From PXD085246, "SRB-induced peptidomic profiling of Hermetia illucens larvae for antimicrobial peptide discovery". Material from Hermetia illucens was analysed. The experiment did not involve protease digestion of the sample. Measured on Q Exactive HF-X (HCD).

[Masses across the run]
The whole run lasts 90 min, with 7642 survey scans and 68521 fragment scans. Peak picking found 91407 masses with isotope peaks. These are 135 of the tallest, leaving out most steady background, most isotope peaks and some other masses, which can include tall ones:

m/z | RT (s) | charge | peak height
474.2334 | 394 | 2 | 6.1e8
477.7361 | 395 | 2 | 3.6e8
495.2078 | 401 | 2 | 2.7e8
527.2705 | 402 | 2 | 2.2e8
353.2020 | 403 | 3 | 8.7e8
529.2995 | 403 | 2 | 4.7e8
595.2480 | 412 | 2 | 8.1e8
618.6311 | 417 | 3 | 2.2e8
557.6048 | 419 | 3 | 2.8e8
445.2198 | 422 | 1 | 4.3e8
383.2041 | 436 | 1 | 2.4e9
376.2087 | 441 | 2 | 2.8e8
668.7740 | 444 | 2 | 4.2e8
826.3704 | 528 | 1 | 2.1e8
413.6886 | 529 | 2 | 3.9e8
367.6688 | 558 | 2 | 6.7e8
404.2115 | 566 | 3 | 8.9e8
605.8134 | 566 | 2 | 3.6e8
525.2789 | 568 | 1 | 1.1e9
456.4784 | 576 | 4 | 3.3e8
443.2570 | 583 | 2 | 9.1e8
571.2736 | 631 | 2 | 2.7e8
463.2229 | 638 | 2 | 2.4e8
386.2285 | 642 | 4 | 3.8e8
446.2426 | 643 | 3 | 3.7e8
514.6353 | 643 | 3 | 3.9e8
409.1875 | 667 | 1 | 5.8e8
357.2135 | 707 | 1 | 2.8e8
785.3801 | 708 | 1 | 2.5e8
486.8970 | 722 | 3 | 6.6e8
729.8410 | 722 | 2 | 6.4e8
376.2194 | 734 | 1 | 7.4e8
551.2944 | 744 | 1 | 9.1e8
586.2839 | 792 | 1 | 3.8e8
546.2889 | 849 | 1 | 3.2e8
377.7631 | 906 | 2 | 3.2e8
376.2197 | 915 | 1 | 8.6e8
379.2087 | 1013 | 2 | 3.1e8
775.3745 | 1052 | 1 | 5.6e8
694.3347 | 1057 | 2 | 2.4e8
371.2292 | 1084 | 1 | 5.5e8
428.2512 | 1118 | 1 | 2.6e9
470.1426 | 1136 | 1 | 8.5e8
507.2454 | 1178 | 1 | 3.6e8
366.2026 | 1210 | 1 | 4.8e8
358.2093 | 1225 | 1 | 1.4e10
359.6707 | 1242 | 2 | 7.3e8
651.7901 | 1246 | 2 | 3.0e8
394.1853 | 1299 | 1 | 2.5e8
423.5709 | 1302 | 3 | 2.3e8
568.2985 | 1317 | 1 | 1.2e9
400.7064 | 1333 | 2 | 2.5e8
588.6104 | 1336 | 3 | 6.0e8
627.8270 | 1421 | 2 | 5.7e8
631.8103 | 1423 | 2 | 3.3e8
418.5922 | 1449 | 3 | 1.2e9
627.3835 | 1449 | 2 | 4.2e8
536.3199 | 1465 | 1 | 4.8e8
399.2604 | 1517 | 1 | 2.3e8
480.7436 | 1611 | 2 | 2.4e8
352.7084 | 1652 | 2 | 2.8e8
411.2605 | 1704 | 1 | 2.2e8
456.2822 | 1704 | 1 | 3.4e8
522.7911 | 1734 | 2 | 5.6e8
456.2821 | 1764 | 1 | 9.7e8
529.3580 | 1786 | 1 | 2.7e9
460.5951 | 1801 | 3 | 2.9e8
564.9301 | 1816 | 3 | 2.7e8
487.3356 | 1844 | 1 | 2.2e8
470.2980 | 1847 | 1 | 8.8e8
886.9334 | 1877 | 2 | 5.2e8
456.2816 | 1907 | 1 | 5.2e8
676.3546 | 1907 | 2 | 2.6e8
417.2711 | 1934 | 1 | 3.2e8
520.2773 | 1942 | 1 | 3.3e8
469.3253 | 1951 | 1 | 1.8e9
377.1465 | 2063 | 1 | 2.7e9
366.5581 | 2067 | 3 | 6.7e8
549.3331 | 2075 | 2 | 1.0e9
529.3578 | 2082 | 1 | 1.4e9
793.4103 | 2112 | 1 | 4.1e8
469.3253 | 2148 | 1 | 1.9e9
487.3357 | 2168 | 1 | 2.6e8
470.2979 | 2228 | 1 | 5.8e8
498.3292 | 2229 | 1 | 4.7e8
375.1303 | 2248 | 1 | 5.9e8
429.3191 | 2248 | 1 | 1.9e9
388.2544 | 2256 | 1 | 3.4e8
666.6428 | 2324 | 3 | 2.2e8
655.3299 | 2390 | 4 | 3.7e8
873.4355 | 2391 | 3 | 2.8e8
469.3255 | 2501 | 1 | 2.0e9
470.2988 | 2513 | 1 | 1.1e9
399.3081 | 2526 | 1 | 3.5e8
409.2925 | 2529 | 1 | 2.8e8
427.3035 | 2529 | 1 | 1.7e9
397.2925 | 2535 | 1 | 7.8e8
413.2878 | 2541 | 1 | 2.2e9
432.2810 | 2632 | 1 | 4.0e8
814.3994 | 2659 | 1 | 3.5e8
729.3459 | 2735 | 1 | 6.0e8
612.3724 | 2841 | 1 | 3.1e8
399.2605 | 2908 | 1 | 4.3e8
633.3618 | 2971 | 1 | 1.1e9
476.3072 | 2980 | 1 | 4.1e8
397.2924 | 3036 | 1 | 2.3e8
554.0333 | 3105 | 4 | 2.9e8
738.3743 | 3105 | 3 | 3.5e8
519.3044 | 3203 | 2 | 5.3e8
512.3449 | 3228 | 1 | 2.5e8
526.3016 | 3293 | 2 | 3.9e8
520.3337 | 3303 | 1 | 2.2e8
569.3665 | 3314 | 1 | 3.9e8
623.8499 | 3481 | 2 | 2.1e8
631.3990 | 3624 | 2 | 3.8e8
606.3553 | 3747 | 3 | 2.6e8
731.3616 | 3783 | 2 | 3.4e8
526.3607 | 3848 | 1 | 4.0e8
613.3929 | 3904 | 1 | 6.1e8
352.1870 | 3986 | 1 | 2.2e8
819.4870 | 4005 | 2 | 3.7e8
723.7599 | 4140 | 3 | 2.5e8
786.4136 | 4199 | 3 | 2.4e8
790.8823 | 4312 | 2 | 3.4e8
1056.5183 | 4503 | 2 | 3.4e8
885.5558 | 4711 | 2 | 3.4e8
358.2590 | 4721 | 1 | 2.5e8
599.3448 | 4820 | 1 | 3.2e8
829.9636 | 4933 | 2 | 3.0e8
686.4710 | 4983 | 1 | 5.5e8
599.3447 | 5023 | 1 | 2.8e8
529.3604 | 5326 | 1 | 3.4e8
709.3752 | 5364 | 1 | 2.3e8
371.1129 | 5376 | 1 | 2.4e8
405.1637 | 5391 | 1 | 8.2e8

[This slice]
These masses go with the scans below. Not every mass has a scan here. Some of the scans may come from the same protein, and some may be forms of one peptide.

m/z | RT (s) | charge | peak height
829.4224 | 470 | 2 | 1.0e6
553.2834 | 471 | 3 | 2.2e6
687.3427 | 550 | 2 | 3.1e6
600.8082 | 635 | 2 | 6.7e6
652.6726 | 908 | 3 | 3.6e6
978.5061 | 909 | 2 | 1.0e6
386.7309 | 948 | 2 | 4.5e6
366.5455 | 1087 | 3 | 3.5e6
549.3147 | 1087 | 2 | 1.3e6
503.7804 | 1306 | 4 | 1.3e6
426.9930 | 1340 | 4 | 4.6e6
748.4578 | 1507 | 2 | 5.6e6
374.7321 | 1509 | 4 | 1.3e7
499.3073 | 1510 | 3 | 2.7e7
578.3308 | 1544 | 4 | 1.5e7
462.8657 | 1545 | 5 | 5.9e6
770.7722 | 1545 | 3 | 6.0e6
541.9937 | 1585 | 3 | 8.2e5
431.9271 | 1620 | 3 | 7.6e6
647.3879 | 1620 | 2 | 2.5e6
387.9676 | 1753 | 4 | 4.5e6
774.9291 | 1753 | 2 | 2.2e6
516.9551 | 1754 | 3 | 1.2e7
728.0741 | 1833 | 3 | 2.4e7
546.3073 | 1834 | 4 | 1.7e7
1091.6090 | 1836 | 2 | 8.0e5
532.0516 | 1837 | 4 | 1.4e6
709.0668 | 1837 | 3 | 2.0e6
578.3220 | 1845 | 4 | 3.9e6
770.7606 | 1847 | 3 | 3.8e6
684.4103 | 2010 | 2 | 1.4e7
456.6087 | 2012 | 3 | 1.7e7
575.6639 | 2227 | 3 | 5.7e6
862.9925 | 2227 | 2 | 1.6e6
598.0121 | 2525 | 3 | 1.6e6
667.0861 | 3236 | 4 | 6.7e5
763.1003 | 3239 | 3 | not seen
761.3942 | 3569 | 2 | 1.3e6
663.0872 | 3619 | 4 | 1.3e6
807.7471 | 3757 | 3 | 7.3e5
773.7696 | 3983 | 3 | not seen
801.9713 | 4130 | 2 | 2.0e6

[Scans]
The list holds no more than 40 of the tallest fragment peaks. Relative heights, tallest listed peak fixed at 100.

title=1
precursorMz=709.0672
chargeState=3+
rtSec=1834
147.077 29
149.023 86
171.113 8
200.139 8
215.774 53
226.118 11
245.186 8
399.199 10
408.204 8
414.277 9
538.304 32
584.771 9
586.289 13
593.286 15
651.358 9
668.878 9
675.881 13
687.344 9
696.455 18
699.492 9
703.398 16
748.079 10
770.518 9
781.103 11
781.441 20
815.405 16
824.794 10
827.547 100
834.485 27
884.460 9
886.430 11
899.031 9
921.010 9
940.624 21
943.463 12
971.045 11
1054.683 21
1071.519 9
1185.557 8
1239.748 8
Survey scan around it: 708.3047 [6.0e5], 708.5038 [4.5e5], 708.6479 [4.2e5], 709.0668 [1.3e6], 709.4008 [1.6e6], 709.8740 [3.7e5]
Peak annotations: internal-IG at 171.113, y2 at 245.186, b9-H2O++ at 399.199, b9++ at 408.204, y8++ at 414.277, b13-NH3++ at 584.771, b7 at 586.289, b13++ at 593.286, b8 at 687.344, y6 at 699.492, precursor-NH3+++ at 703.398, y7 at 770.518, b9 at 815.405, y8 at 827.547, y17++ at 834.485, b19++ at 884.460, b10 at 886.430, y9 at 940.624, b11 at 943.463, y10 at 1054.683, b12 at 1071.519, b13 at 1185.557, y12 at 1239.748
Call: AGSNKGATQAGQNIGAGRKILL (confident, 99%)
Source protein: Transgelin (HERILL_LOCUS10570, A0A7R8UVJ0)

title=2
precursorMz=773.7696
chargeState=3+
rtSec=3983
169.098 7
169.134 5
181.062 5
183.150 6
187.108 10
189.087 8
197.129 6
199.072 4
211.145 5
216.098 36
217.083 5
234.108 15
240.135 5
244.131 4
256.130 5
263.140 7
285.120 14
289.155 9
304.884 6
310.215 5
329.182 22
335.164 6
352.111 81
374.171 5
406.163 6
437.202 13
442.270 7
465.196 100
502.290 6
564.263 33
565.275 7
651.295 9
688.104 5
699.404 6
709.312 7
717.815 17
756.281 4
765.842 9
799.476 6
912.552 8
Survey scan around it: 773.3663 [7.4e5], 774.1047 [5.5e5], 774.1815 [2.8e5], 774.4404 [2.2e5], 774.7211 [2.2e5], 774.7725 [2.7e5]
Peak annotations: b2-NH3 at 199.072, b2 at 216.098, y2-NH3 at 217.083, y2 at 234.108, b3 at 329.182, b4 at 442.270, y5-NH3 at 564.263, b7 at 799.476, b8 at 912.552
Call: SQLIKTQLQLNEKLTFLSTN (fairly confident, 90%)
Source protein: Eukaryotic translation initiation factor 3 subunit F (HERILL_LOCUS13140, A0A7R8V222)

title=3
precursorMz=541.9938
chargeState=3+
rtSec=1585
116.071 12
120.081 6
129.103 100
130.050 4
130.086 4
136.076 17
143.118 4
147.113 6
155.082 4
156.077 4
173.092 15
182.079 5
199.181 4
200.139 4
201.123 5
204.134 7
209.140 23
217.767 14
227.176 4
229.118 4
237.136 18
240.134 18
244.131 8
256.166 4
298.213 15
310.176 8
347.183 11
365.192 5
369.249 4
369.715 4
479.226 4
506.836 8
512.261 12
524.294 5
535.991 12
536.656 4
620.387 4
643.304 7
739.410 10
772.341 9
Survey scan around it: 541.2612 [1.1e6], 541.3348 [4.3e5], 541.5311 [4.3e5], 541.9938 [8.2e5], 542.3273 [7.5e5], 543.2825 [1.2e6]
Peak annotations: y1-H2O at 129.103, y1-NH3 at 130.086, y1 at 147.113, y2 at 204.134, y10++ at 506.836, precursor-H2O+++ at 535.991, y12++ at 620.387
Call: QAGQNIGAGRKILLGK (fairly confident, 90%)
Source protein: Transgelin (HERILL_LOCUS10570, A0A7R8UVJ0)

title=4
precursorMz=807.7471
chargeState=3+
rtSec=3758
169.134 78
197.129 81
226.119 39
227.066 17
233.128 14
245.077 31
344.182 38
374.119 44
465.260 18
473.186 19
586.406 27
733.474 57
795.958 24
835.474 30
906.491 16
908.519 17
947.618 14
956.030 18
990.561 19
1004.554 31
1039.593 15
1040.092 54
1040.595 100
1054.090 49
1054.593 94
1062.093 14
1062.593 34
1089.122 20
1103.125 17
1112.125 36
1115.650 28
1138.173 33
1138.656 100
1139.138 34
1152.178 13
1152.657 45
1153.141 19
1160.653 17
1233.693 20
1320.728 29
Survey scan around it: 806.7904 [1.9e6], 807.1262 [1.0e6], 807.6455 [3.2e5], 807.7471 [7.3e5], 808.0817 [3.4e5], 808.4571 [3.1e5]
Peak annotations: b2-H2O at 227.066, b2 at 245.077, b3 at 374.119, b4 at 473.186, y5 at 586.406, y6 at 733.474, y12 at 1233.693, y13 at 1320.728
Call: [Acetyl]-SDEVEKAQTASGGGDTIFGKILR (fairly confident, 90%)
Source protein: HIT domain-containing protein (HERILL_LOCUS5929, A0A7R8ULV1)

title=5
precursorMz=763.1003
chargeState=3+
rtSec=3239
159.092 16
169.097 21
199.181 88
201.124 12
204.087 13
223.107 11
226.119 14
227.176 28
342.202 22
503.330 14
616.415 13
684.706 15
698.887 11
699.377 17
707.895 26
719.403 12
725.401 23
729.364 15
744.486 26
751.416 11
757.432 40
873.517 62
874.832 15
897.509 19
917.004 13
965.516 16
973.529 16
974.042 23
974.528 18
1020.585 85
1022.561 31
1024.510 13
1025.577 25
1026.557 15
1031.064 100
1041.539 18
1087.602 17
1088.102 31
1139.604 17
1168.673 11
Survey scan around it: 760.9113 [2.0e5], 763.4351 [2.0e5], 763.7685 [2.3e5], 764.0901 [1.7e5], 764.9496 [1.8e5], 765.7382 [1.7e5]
Peak annotations: a2 at 199.181, b2 at 227.176, b3 at 342.202, y4 at 503.330, y5 at 616.415, b12-H2O++ at 698.887, b12-NH3++ at 699.377, b12++ at 707.895, precursor-NH3+++ at 757.432, y7 at 873.517, b8 at 897.509, y15++ at 917.004, y8 at 1020.585, y17-NH3++ at 1022.561, b9 at 1025.577, y17++ at 1031.064, y18++ at 1087.602, y18++ 13C at 1088.102
Call: LIDLQRSAQNKFEQIRSKL (confident, 99%)
Source protein: Sterol carrier protein 2 (HERILL_LOCUS1916, A0A7R8YMX0)

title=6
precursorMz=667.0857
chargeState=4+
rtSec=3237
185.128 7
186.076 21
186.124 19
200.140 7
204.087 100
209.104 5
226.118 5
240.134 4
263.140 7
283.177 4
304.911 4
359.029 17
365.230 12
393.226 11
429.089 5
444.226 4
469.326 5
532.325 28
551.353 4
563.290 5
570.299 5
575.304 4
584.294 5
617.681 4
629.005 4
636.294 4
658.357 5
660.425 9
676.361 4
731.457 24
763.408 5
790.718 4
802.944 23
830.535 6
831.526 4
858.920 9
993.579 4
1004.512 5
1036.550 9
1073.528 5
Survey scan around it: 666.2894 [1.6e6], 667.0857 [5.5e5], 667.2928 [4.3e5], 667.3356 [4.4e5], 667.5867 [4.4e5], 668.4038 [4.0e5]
Peak annotations: b10+++ at 393.226, b4-H2O at 444.226, b5 at 563.290, b6-H2O at 658.357, b6 at 676.361, y6 at 763.408, b15++ at 858.920, b9-NH3 at 1004.512
Call: [Acetyl]-AGKYTIVM[Oxidation]VRHGESEWNQKNLF (tentative, 60%)
Source protein: Phosphoglycerate mutase (HERILL_LOCUS8059, A0A7R8YUW9), if the peptide is right

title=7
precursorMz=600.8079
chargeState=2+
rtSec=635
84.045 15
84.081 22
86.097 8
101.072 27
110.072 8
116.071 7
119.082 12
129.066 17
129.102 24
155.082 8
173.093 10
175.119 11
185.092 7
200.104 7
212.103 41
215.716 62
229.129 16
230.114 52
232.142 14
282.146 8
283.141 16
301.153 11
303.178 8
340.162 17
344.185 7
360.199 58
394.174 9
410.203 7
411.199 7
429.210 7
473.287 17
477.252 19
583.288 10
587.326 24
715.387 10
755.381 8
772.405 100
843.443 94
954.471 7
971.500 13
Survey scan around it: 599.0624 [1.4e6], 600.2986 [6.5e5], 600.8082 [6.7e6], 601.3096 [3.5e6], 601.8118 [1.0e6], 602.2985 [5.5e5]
Peak annotations: immonium Q-NH3 at 84.045, immonium L/I at 86.097, a2 at 101.072, b2 at 129.066, internal-AT-H2O at 155.082, internal-AT at 173.093, y1 at 175.119, internal-QA at 200.104, b3-H2O at 212.103, b3 at 230.114, y2 at 232.142, internal-ATQ-H2O at 283.141, internal-ATQ at 301.153, y3 at 303.178, b4-H2O at 340.162, y4 at 360.199, b5-H2O at 411.199, b5 at 429.210, y5 at 473.287, y6 at 587.326, y7 at 715.387, y8-NH3 at 755.381, y8 at 772.405, y9 at 843.443, y10-NH3 at 954.471, y10 at 971.500
Call: GATQAGQNIGAGR (confident, 99%)
Source protein: Transgelin (HERILL_LOCUS10570, A0A7R8UVJ0)

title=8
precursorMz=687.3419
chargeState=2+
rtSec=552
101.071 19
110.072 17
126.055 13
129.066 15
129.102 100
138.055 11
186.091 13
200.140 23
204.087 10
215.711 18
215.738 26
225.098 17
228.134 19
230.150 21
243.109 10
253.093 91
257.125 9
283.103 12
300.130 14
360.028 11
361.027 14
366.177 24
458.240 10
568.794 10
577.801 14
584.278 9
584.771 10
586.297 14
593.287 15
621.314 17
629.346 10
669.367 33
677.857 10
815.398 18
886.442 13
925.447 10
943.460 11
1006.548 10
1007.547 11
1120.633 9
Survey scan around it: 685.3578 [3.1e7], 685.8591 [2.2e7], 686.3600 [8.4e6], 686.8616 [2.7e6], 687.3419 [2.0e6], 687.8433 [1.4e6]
Relative to scan 1, the neutral mass is about 751.51 Da lighter. Recurring here: that scan's b7, b9, b10, b11 and b13++.
Peak annotations: a2 at 101.071, b2 at 129.066, b5 at 458.240, b13-H2O++ at 584.278, b13-NH3++ at 584.771, b7 at 586.297, b13++ at 593.287, b9 at 815.398, b10 at 886.442, b11-H2O at 925.447, b11 at 943.460
Call: AGSNKGATQAGQNIG (confident, 99%)
Source protein: Transgelin (HERILL_LOCUS10570, A0A7R8UVJ0)

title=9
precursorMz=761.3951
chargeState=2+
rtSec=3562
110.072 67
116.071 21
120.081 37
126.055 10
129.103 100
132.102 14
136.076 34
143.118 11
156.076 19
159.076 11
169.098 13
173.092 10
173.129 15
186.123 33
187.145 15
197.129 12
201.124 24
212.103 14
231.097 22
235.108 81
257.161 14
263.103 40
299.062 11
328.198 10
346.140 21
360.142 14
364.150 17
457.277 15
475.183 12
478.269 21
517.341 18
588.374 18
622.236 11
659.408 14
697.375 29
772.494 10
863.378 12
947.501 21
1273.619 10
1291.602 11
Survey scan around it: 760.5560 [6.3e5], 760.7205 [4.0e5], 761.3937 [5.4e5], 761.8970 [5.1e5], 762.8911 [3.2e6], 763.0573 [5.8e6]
Peak annotations: immonium F at 120.081, y1 at 132.102, a2 at 235.108, internal-AGK at 257.161, b2 at 263.103, internal-AAGK at 328.198, b3-H2O at 346.140, internal-TEE at 360.142, b3 at 364.150, b4-H2O at 475.183, y5 at 517.341, y6 at 588.374, b5 at 622.236, y7 at 659.408, y8 at 772.494, b7 at 863.378, b12-H2O at 1273.619, b12 at 1291.602
Call: DFTEEQLAAGKTVI (confident, 99%)
Source protein: Transgelin (HERILL_LOCUS10570, A0A7R8UVJ0)

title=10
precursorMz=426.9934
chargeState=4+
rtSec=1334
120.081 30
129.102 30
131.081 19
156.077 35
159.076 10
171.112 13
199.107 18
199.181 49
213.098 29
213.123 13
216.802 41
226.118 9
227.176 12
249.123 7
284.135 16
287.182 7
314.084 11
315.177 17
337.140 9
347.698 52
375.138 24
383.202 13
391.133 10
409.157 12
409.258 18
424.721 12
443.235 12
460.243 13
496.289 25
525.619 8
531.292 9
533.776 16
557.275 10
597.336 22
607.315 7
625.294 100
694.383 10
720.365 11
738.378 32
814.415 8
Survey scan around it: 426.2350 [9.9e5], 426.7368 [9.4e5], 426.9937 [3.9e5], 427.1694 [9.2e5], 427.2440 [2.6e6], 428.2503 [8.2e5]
Peak annotations: immonium F at 120.081, a3 at 287.182, b3 at 315.177, b4 at 443.235, b5 at 557.275
Call: RSAQNKFEQIRSKL (tentative, 60%)
Source protein: Sterol carrier protein 2 (HERILL_LOCUS1916, A0A7R8YMX0), if the peptide is right

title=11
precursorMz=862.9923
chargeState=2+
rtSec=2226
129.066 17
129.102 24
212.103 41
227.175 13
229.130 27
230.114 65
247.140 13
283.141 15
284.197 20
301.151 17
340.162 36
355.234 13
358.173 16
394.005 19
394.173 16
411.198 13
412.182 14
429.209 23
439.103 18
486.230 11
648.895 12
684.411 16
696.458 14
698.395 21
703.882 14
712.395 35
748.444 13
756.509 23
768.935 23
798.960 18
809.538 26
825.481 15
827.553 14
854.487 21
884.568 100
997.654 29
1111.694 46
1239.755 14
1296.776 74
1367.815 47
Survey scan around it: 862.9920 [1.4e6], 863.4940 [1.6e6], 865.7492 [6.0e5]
Against scan 7, the neutral mass is about 524.37 Da heavier. The peaks in common include that scan's b2, b3 and b5. Moved by the same mass: that scan's y2 to 756.509 (y7 here), y3 to 827.553 (y8 here), y4 to 884.568 (y9 here), y5 to 997.654 (y10 here), y6 to 1111.694 (y11 here).
Peak annotations: b2 at 129.066, b3-H2O at 212.103, internal-IL at 227.175, b3 at 230.114, internal-ATQ-H2O at 283.141, y3-H2O at 284.197, internal-ATQ at 301.151, b4-H2O at 340.162, b4 at 358.173, b5-H2O at 411.198, b5-NH3 at 412.182, b5 at 429.209, b6 at 486.230, y13++ at 648.895, y14++ at 684.411, b15-NH3++ at 703.882, b15++ at 712.395, y15++ at 748.444, y7 at 756.509, b16++ at 768.935, y16++ at 798.960, b17++ at 825.481, y8 at 827.553, precursor-NH3++ at 854.487, y9 at 884.568, y10 at 997.654, y11 at 1111.694, y12 at 1239.755, y13 at 1296.776, y14 at 1367.815
Call: GATQAGQNIGAGRKILLG (confident, 99%)
Source protein: Transgelin (HERILL_LOCUS10570, A0A7R8UVJ0)

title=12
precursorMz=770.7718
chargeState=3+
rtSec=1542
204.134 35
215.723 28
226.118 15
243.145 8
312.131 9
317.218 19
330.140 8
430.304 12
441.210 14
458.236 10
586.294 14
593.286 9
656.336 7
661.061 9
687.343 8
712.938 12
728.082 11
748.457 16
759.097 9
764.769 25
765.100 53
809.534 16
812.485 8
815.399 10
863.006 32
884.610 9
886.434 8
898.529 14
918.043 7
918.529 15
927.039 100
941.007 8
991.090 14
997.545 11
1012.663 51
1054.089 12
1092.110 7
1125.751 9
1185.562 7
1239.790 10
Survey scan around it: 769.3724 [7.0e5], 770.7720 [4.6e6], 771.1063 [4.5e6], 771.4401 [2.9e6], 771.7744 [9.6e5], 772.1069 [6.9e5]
Relative to scan 1, the neutral mass is about 185.11 Da heavier. The peaks in common include that scan's b7, b8, b9, b10, b13 and b13++. Moved by the same mass: that scan's y2 to 430.304 (y4 here), y6 to 884.610 (y8 here), y8 to 1012.663 (y10 here), y9 to 1125.751 (y11 here), y10 to 1239.790 (y12 here).
Peak annotations: y2 at 204.134, internal-NK at 243.145, b4-H2O at 312.131, y3 at 317.218, b4 at 330.140, y4 at 430.304, b5-NH3 at 441.210, b5 at 458.236, b7 at 586.294, b13++ at 593.286, b8 at 687.343, y14++ at 712.938, y22+++ at 728.082, y15++ at 748.457, precursor-H2O+++ at 764.769, precursor-NH3+++ at 765.100, y16++ at 812.485, b9 at 815.399, y17++ at 863.006, y8 at 884.610, b10 at 886.434, y18++ at 898.529, y19-H2O++ at 918.043, y19-NH3++ at 918.529, y19++ at 927.039, b20++ at 941.007, y20++ at 991.090, b21++ at 997.545, y10 at 1012.663, b22++ at 1054.089, y11 at 1125.751, b13 at 1185.562, y12 at 1239.790
Call: AGSNKGATQAGQNIGAGRKILLGK (confident, 99%)
Source protein: Transgelin (HERILL_LOCUS10570, A0A7R8UVJ0)

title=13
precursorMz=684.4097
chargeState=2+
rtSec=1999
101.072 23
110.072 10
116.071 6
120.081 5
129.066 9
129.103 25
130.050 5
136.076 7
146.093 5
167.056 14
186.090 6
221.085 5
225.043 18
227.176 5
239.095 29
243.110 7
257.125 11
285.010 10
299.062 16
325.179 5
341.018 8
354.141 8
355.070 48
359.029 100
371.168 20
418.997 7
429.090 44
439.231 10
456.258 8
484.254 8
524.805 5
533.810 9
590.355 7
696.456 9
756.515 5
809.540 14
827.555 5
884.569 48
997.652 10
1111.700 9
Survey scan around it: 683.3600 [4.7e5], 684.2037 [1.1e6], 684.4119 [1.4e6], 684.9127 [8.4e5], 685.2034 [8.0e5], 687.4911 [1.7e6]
Relative to scan 11, the neutral mass is about 357.17 Da lighter. Recurring here: scan 11's y7, y8, y9, y10 and y11. Moved by the same mass, divided by the ion's charge: that scan's b6 to 129.066 (b2 here), b15++ to 533.810 (b11++ here), b16++ to 590.355 (b12++ here).
Peak annotations: a2 at 101.072, b2 at 129.066, internal-GAG at 186.090, b3 at 257.125, b4-NH3 at 354.141, b4 at 371.168, a5 at 456.258, b5 at 484.254, b11-H2O++ at 524.805, b11++ at 533.810, b12++ at 590.355, y7 at 756.515, y8 at 827.555, y9 at 884.569, y10 at 997.652, y11 at 1111.700
Call: AGQNIGAGRKILLG (confident, 99%)
Source protein: Transgelin (HERILL_LOCUS10570, A0A7R8UVJ0)

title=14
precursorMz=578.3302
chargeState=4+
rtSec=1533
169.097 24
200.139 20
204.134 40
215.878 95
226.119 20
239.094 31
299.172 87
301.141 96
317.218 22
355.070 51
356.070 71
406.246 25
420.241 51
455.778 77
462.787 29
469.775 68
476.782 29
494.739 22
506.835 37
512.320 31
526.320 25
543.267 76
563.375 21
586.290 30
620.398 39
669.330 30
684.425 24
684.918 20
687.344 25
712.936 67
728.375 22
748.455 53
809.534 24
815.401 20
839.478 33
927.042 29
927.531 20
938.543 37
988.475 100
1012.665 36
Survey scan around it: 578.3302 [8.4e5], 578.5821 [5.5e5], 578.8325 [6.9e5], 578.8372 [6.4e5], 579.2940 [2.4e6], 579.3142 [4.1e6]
Same neutral mass as scan 12, in a different charge state and at about the same time. Shared peaks include that scan's b8, b9, y2, y3, y10, y14++, y15++ and y19++.
Peak annotations: y2 at 204.134, internal-IGAG at 299.172, y3 at 317.218, y10++ at 506.835, y11++ at 563.375, b7 at 586.290, y12++ at 620.398, b8-H2O at 669.330, y13++ at 684.425, b8 at 687.344, y14++ at 712.936, y15++ at 748.455, b9 at 815.401, y19++ at 927.042, y10 at 1012.665
Call: AGSNKGATQAGQNIGAGRKILLGK (fairly confident, 90%)
Source protein: Transgelin (HERILL_LOCUS10570, A0A7R8UVJ0)

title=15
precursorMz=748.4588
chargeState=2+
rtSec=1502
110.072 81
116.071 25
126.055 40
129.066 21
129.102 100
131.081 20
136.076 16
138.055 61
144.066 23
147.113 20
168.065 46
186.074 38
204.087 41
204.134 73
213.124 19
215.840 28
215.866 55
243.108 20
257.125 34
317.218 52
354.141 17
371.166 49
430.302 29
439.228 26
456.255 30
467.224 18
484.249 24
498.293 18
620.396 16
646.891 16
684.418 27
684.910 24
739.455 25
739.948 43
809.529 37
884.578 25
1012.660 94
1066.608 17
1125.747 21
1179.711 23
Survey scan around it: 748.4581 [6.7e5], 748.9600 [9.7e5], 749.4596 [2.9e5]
Compared with scan 3, the neutral mass is about 128.06 Da lighter. Shared peaks include scan 3's y1, y2 and y12++.
Peak annotations: b2 at 129.066, y1-H2O at 129.102, y1 at 147.113, y2 at 204.134, internal-QN at 243.108, b3 at 257.125, y3 at 317.218, b4-NH3 at 354.141, b4 at 371.166, y4 at 430.302, a5 at 456.255, b5-NH3 at 467.224, b5 at 484.249, y12++ at 620.396, b13++ at 646.891, precursor-H2O++ at 739.455, precursor-NH3++ at 739.948, y10 at 1012.660, b11 at 1066.608, y11 at 1125.747
Call: AGQNIGAGRKILLGK (confident, 99%)
Source protein: Transgelin (HERILL_LOCUS10570, A0A7R8UVJ0)

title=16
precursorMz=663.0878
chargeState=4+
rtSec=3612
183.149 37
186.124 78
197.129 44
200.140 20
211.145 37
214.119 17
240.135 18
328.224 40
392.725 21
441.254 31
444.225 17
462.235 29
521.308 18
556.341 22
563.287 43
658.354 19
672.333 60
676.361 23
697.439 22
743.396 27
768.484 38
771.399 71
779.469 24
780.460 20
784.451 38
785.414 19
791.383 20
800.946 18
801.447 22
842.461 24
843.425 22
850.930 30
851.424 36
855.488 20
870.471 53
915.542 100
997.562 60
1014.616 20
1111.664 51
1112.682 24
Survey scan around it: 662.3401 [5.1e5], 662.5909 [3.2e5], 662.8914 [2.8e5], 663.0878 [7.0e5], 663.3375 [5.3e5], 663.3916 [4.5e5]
Peak annotations: b4-H2O at 444.225, b4 at 462.235, y4 at 521.308, b5 at 563.287, b6-H2O at 658.354, b6 at 676.361, b15++ at 850.930
Call: [Acetyl]-AGKYTIVMVRHGESEWNQKNLF (tentative, 60%)
Source protein: Phosphoglycerate mutase (HERILL_LOCUS8059, A0A7R8YUW9), if the peptide is right

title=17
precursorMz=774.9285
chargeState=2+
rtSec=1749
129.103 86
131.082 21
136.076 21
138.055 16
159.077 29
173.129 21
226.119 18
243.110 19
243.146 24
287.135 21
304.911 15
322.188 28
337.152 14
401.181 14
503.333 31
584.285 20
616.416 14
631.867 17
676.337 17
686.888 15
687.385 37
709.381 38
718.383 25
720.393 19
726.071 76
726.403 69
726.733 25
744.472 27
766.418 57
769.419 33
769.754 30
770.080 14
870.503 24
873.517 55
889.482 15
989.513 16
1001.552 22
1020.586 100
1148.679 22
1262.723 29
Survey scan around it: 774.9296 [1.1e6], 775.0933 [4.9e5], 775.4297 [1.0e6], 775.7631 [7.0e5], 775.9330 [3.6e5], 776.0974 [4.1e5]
Against scan 5, this peptide measures about 738.44 Da lighter. Recurring here: scan 5's y4, y5, y7 and y8. Moved by the same mass: that scan's b8 to 159.077 (b2 here), b9 to 287.135 (b3 here).
Peak annotations: a2 at 131.082, b2 at 159.077, internal-QN at 243.110, internal-NK at 243.146, b3 at 287.135, b4 at 401.181, y4 at 503.333, y5 at 616.416, y10++ at 631.867, b6 at 676.337, y11-H2O++ at 686.888, y11-NH3++ at 687.385, b12++ at 709.381, y6 at 744.472, precursor-NH3++ at 766.418, y7 at 873.517, y8 at 1020.586, y9 at 1148.679, y10 at 1262.723
Call: SAQNKFEQIRSKL (confident, 99%)
Source protein: Sterol carrier protein 2 (HERILL_LOCUS1916, A0A7R8YMX0)

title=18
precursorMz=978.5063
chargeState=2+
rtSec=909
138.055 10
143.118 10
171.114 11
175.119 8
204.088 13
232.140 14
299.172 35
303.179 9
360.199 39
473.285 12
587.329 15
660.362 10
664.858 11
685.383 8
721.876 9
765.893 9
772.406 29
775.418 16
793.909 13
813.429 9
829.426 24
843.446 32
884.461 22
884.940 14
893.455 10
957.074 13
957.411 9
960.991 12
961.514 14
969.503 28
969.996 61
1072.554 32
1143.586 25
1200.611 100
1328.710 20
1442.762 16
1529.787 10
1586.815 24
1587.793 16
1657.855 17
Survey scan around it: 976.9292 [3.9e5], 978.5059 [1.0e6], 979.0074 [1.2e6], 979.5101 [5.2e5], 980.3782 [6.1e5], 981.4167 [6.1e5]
Compared with scan 7, the neutral mass is about 755.40 Da heavier. Recurring here: scan 7's y1, y2, y3, y4, y5, y6, y8 and y9. Shifted by that mass: that scan's b2 to 884.461 (b10 here).
Peak annotations: a2 at 143.118, b2 at 171.114, y1 at 175.119, y2 at 232.140, b3 at 299.172, y3 at 303.179, y4 at 360.199, y5 at 473.285, y6 at 587.329, y14++ at 664.858, y15++ at 721.876, y8 at 772.406, y17++ at 793.909, b9 at 813.429, y18++ at 829.426, y9 at 843.446, b10 at 884.461, y19-NH3++ at 884.940, y19++ at 893.455, precursor-H2O++ at 969.503, precursor-NH3++ at 969.996, y11 at 1072.554, y12 at 1143.586, y13 at 1200.611, y14 at 1328.710, y15 at 1442.762, y16 at 1529.787, y17 at 1586.815, y18 at 1657.855
Call: GLQAGSNKGATQAGQNIGAGR (confident, 99%)
Source protein: Transgelin (HERILL_LOCUS10570, A0A7R8UVJ0)

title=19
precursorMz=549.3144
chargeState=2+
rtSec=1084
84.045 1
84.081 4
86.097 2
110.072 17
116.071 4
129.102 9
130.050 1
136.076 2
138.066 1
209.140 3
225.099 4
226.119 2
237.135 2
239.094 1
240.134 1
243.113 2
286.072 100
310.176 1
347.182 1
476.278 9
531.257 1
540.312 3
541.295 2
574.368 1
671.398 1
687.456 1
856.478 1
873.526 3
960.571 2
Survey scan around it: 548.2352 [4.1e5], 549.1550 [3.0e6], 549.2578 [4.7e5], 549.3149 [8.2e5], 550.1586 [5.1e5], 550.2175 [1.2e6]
Peak annotations: immonium K-NH3 at 84.081, immonium L/I at 86.097, immonium H at 110.072, y1-H2O at 129.102, b2 at 225.099, precursor-H2O++ at 540.312, y5 at 574.368, y6 at 687.456, y7 at 873.526, y8 at 960.571
Call: HSWITARVK (confident, 99%)
Source protein: Peptidase S1 domain-containing protein (HERILL_LOCUS11173, A0A7R8YX31)

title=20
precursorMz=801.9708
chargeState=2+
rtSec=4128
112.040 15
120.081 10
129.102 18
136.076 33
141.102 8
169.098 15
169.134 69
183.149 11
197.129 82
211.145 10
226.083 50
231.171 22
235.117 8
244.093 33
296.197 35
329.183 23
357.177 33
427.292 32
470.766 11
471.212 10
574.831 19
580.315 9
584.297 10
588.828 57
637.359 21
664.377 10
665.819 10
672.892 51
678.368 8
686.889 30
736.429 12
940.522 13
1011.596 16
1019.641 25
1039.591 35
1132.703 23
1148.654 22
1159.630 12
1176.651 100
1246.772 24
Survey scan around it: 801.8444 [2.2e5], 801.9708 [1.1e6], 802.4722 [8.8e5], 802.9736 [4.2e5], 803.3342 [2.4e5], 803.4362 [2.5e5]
Peak annotations: internal-PV-CO at 169.134, internal-PV at 197.129, b2-H2O at 226.083, y2 at 231.171, internal-HP at 235.117, b2 at 244.093, internal-PVV at 296.197, a3 at 329.183, b3 at 357.177, y4 at 427.292, b8++ at 470.766, b10-NH3++ at 580.315, b10++ at 588.828, b11++ at 637.359, b12++ at 686.889, b13++ at 736.429, b8 at 940.522, a9 at 1011.596, y9 at 1019.641, b9 at 1039.591, a10 at 1148.654, b10-NH3 at 1159.630, b10 at 1176.651, y11 at 1246.772
Call: [Acetyl]-SNLNLTVRVHPVVL (confident, 99%)
Source protein: Eukaryotic translation initiation factor 3 subunit F (HERILL_LOCUS13140, A0A7R8V222)

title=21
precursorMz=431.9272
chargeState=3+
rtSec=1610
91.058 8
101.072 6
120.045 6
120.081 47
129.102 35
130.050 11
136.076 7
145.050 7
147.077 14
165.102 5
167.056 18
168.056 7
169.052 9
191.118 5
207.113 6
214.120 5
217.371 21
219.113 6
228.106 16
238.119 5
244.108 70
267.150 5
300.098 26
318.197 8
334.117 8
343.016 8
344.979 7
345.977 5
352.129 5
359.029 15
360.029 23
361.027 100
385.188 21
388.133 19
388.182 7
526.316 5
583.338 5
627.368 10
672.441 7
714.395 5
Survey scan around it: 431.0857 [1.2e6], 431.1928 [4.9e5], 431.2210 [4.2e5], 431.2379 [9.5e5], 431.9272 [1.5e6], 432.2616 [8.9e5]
Peak annotations: immonium Q at 101.072, immonium F at 120.081, y1-NH3 at 130.050, y1 at 147.077, b3-H2O++ at 165.102, y10++ at 583.338, y6 at 672.441
Call: KAFFQGKVKIQ (fairly confident, 90%)
Source protein: Sterol carrier protein 2 (HERILL_LOCUS1916, A0A7R8YMX0)

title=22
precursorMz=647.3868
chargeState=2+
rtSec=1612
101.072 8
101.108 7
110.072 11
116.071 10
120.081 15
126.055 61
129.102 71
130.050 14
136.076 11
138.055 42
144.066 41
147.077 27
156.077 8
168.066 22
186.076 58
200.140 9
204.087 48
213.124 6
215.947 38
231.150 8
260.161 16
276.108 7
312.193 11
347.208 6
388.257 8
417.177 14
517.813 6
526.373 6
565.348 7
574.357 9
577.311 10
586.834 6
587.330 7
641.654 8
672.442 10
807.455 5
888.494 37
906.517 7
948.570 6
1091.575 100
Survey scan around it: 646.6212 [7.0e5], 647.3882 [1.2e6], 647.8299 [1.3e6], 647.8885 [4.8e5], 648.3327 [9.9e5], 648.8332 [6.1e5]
Peak annotations: immonium Q at 101.072, a1 at 101.108, immonium F at 120.081, y1-NH3 at 130.050, y1 at 147.077, b2 at 200.140, y2 at 260.161, b3 at 347.208, y3 at 388.257, b9++ at 517.813, b10-H2O++ at 565.348, b10++ at 574.357, y6 at 672.442, b7 at 807.455, b8 at 906.517
Call: KAFFQGKVKIQ (confident, 99%)
Source protein: Sterol carrier protein 2 (HERILL_LOCUS1916, A0A7R8YMX0)

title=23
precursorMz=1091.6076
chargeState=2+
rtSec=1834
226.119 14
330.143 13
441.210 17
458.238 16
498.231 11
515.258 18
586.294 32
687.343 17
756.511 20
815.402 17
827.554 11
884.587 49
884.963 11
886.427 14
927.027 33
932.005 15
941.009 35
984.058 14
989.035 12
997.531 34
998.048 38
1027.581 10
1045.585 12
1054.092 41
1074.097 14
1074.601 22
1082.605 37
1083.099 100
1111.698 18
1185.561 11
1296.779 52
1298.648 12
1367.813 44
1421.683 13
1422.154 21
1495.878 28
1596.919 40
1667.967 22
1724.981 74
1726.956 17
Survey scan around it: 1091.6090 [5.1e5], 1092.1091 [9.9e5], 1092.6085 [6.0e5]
Against scan 1, the neutral mass is about 57.02 Da heavier. The peaks in common include that scan's b7, b8, b9 and b13. Moved by the same mass: that scan's y6 to 756.511 (y7 here), y7 to 827.554 (y8 here), y10 to 1111.698 (y11 here), y12 to 1296.779 (y13 here).
Peak annotations: b4 at 330.143, b5-NH3 at 441.210, b5 at 458.238, b6-NH3 at 498.231, b6 at 515.258, b7 at 586.294, b8 at 687.343, y7 at 756.511, b9 at 815.402, y8 at 827.554, b20-H2O++ at 932.005, b20++ at 941.009, y20++ at 984.058, b21-NH3++ at 989.035, y21++ at 1027.581, b22-NH3++ at 1045.585, b22++ at 1054.092, precursor-H2O++ at 1082.605, precursor-NH3++ at 1083.099, y11 at 1111.698, b13 at 1185.561, y13 at 1296.779, b14 at 1298.648, y14 at 1367.813, y15 at 1495.878, y16 at 1596.919, y17 at 1667.967, y18 at 1724.981
Call: AGSNKGATQAGQNIGAGRKILLG (confident, 99%)
Source protein: Transgelin (HERILL_LOCUS10570, A0A7R8UVJ0)

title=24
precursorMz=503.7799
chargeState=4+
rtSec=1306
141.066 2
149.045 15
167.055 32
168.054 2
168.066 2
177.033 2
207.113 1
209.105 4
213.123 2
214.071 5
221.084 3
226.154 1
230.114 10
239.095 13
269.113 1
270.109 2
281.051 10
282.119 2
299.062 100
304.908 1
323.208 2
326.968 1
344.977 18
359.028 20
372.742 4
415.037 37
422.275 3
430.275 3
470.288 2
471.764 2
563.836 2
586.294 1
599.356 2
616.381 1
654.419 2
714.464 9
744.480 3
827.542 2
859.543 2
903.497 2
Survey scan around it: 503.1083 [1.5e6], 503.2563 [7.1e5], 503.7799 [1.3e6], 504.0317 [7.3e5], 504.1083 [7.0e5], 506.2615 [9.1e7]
Relative to scan 1, this peptide measures about 113.09 Da lighter. Recurring here: that scan's b7. Shifted by that mass: that scan's y8 to 714.464 (y7 here), y9 to 827.542 (y8 here).
Peak annotations: y19++++ at 471.764, y11++ at 563.836, b7 at 586.294, y12++ at 599.356, y7 at 714.464, y8 at 827.542
Call: AGSNKGATQAGQNIGAGRKIL (fairly confident, 90%)
Source protein: Transgelin (HERILL_LOCUS10570, A0A7R8UVJ0)

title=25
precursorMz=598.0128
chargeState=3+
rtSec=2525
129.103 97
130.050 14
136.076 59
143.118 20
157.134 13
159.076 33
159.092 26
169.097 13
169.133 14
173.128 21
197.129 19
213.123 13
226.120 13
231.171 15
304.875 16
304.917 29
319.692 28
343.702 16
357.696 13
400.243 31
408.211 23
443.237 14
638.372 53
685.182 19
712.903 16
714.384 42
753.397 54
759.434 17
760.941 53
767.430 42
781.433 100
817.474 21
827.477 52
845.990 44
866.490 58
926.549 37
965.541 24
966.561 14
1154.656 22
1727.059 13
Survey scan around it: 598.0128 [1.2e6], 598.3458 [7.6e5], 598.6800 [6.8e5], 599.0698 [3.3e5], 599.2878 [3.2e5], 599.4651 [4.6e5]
Peak annotations: b2 at 159.076, y2 at 231.171, y6++ at 319.692, b7++ at 357.696, internal-GRGH at 408.211, internal-TNRA at 443.237, y6 at 638.372, b14++ at 712.903, b7 at 714.384, y7 at 753.397, y14++ at 760.941, b15++ at 781.433, y15++ at 817.474, b8 at 827.477, y16++ at 845.990, y8 at 866.490, b9 at 926.549, y9 at 965.541, b11 at 1154.656
Call: TGLTNRAIVIDGRGHLV (confident, 99%)
Source protein: Large ribosomal subunit protein uL13 (HERILL_LOCUS15721, A0A7R8Z1E7)

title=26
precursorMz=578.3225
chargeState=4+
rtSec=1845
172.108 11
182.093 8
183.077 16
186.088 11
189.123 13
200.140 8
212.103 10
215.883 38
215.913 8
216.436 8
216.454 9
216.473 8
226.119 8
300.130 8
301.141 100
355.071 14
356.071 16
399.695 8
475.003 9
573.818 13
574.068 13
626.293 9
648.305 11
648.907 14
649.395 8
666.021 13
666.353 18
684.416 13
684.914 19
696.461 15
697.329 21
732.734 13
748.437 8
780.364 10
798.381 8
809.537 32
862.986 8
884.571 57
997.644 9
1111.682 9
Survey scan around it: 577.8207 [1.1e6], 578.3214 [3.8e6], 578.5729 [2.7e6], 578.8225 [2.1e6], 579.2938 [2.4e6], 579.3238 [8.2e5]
Against scan 11, the neutral mass is about 585.29 Da heavier. Recurring here: that scan's y9, y10, y11, y14++ and y15++.
Peak annotations: a2 at 172.108, b2-H2O at 182.093, b2-NH3 at 183.077, internal-GAG at 186.088, y2 at 189.123, internal-GQN at 300.130, b9-NH3++ at 399.695, precursor-H2O++++ at 573.818, precursor-NH3++++ at 574.068, b7-NH3 at 626.293, b14-H2O++ at 648.305, y14++ at 684.416, y14++ 13C at 684.914, b8-NH3 at 697.329, y15++ at 748.437, b9-NH3 at 798.381, y18++ at 862.986, y9 at 884.571, y10 at 997.644, y11 at 1111.682
Call: QAGSNKGATQAGQNIGAGRKILLG (fairly confident, 90%)
Source protein: Transgelin (HERILL_LOCUS10570, A0A7R8UVJ0)

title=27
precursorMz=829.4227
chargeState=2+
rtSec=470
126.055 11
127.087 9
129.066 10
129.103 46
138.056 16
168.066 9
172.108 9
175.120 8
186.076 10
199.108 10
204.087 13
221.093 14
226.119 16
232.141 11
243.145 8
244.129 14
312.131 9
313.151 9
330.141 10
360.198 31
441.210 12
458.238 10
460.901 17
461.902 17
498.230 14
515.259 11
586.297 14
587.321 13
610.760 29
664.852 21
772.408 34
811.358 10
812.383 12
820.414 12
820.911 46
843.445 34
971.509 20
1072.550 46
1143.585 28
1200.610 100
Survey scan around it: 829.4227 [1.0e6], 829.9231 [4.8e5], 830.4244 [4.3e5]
Compared with scan 8, this peptide measures about 284.16 Da heavier. The peaks in common include that scan's b2, b5 and b7.
Peak annotations: b2 at 129.066, y1 at 175.120, y2 at 232.141, internal-NK at 243.145, b4-H2O at 312.131, b4 at 330.141, y4 at 360.198, b5-NH3 at 441.210, b5 at 458.238, b6-NH3 at 498.230, b6 at 515.259, b7 at 586.297, y6 at 587.321, y14++ at 664.852, y8 at 772.408, precursor-H2O++ at 820.414, precursor-NH3++ at 820.911, y9 at 843.445, y10 at 971.509, y11 at 1072.550, y12 at 1143.585, y13 at 1200.610
Call: AGSNKGATQAGQNIGAGR (confident, 99%)
Source protein: Transgelin (HERILL_LOCUS10570, A0A7R8UVJ0)

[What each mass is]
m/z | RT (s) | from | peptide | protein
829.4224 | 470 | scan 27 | AGSNKGATQAGQNIGAGR | Transgelin (A0A7R8UVJ0)
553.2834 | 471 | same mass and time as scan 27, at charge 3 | AGSNKGATQAGQNIGAGR | Transgelin (A0A7R8UVJ0)
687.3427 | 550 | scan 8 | AGSNKGATQAGQNIG | Transgelin (A0A7R8UVJ0)
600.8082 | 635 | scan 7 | GATQAGQNIGAGR | Transgelin (A0A7R8UVJ0)
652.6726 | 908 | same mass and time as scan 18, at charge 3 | GLQAGSNKGATQAGQNIGAGR | Transgelin (A0A7R8UVJ0)
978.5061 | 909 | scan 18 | GLQAGSNKGATQAGQNIGAGR | Transgelin (A0A7R8UVJ0)
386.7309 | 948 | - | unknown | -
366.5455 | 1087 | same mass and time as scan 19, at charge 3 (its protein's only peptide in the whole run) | HSWITARVK | Peptidase S1 domain-containing protein (A0A7R8YX31) (rests on one peptide)
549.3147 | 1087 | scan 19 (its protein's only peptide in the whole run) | HSWITARVK | Peptidase S1 domain-containing protein (A0A7R8YX31) (rests on one peptide)
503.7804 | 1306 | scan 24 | AGSNKGATQAGQNIGAGRKIL | Transgelin (A0A7R8UVJ0)
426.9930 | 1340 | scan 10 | RSAQNKFEQIRSKL (uncertain) | Sterol carrier protein 2 (A0A7R8YMX0), if the peptide is right
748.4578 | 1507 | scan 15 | AGQNIGAGRKILLGK | Transgelin (A0A7R8UVJ0)
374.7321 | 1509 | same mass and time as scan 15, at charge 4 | AGQNIGAGRKILLGK | Transgelin (A0A7R8UVJ0)
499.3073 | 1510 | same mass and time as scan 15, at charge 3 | AGQNIGAGRKILLGK | Transgelin (A0A7R8UVJ0)
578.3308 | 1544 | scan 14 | AGSNKGATQAGQNIGAGRKILLGK | Transgelin (A0A7R8UVJ0)
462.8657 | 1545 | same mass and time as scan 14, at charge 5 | AGSNKGATQAGQNIGAGRKILLGK | Transgelin (A0A7R8UVJ0)
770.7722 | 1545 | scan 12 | AGSNKGATQAGQNIGAGRKILLGK | Transgelin (A0A7R8UVJ0)
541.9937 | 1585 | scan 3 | QAGQNIGAGRKILLGK | Transgelin (A0A7R8UVJ0)
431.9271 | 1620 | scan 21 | KAFFQGKVKIQ | Sterol carrier protein 2 (A0A7R8YMX0)
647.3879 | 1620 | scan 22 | KAFFQGKVKIQ | Sterol carrier protein 2 (A0A7R8YMX0)
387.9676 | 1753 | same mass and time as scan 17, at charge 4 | SAQNKFEQIRSKL | Sterol carrier protein 2 (A0A7R8YMX0)
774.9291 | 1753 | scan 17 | SAQNKFEQIRSKL | Sterol carrier protein 2 (A0A7R8YMX0)
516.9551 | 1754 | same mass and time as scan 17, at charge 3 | SAQNKFEQIRSKL | Sterol carrier protein 2 (A0A7R8YMX0)
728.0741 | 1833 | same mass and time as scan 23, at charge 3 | AGSNKGATQAGQNIGAGRKILLG | Transgelin (A0A7R8UVJ0)
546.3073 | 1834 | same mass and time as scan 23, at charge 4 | AGSNKGATQAGQNIGAGRKILLG | Transgelin (A0A7R8UVJ0)
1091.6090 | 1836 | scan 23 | AGSNKGATQAGQNIGAGRKILLG | Transgelin (A0A7R8UVJ0)
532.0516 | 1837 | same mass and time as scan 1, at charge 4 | AGSNKGATQAGQNIGAGRKILL | Transgelin (A0A7R8UVJ0)
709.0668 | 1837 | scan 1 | AGSNKGATQAGQNIGAGRKILL | Transgelin (A0A7R8UVJ0)
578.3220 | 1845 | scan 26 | QAGSNKGATQAGQNIGAGRKILLG | Transgelin (A0A7R8UVJ0)
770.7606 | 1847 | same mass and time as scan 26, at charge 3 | QAGSNKGATQAGQNIGAGRKILLG | Transgelin (A0A7R8UVJ0)
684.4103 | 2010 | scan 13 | AGQNIGAGRKILLG | Transgelin (A0A7R8UVJ0)
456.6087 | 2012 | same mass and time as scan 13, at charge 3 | AGQNIGAGRKILLG | Transgelin (A0A7R8UVJ0)
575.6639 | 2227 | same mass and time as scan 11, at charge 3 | GATQAGQNIGAGRKILLG | Transgelin (A0A7R8UVJ0)
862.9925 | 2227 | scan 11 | GATQAGQNIGAGRKILLG | Transgelin (A0A7R8UVJ0)
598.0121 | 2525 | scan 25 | TGLTNRAIVIDGRGHLV | Large ribosomal subunit protein uL13 (A0A7R8Z1E7)
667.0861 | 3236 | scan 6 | [Acetyl]-AGKYTIVM[Oxidation]VRHGESEWNQKNLF (uncertain) | Phosphoglycerate mutase (A0A7R8YUW9), if the peptide is right
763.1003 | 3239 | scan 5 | LIDLQRSAQNKFEQIRSKL | Sterol carrier protein 2 (A0A7R8YMX0)
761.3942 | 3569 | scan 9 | DFTEEQLAAGKTVI | Transgelin (A0A7R8UVJ0)
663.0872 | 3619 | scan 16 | [Acetyl]-AGKYTIVMVRHGESEWNQKNLF (uncertain) | Phosphoglycerate mutase (A0A7R8YUW9), if the peptide is right
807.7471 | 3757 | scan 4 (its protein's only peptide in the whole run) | [Acetyl]-SDEVEKAQTASGGGDTIFGKILR | HIT domain-containing protein (A0A7R8ULV1) (rests on one peptide)
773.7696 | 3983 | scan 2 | SQLIKTQLQLNEKLTFLSTN | Eukaryotic translation initiation factor 3 subunit F (A0A7R8V222)
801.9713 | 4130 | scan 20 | [Acetyl]-SNLNLTVRVHPVVL | Eukaryotic translation initiation factor 3 subunit F (A0A7R8V222)

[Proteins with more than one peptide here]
- Scans 1, 3, 7, 8, 9, 11, 12, 13, 14, 15, 18, 23, 24, 26 and 27: 14 peptides of Transgelin (HERILL_LOCUS10570, A0A7R8UVJ0). These scans cover residues 144-184 of its 184 residues.
- Scans 2 and 20: 2 peptides of Eukaryotic translation initiation factor 3 subunit F (HERILL_LOCUS13140, A0A7R8V222). These scans cover residues 2-15 and 261-280 of its 280 residues.
- Scans 5, 17, 21 and 22: 3 peptides of Sterol carrier protein 2 (HERILL_LOCUS1916, A0A7R8YMX0). These scans cover residues 468-478 and 487-505 of its 505 residues. Scan 10 may belong here too.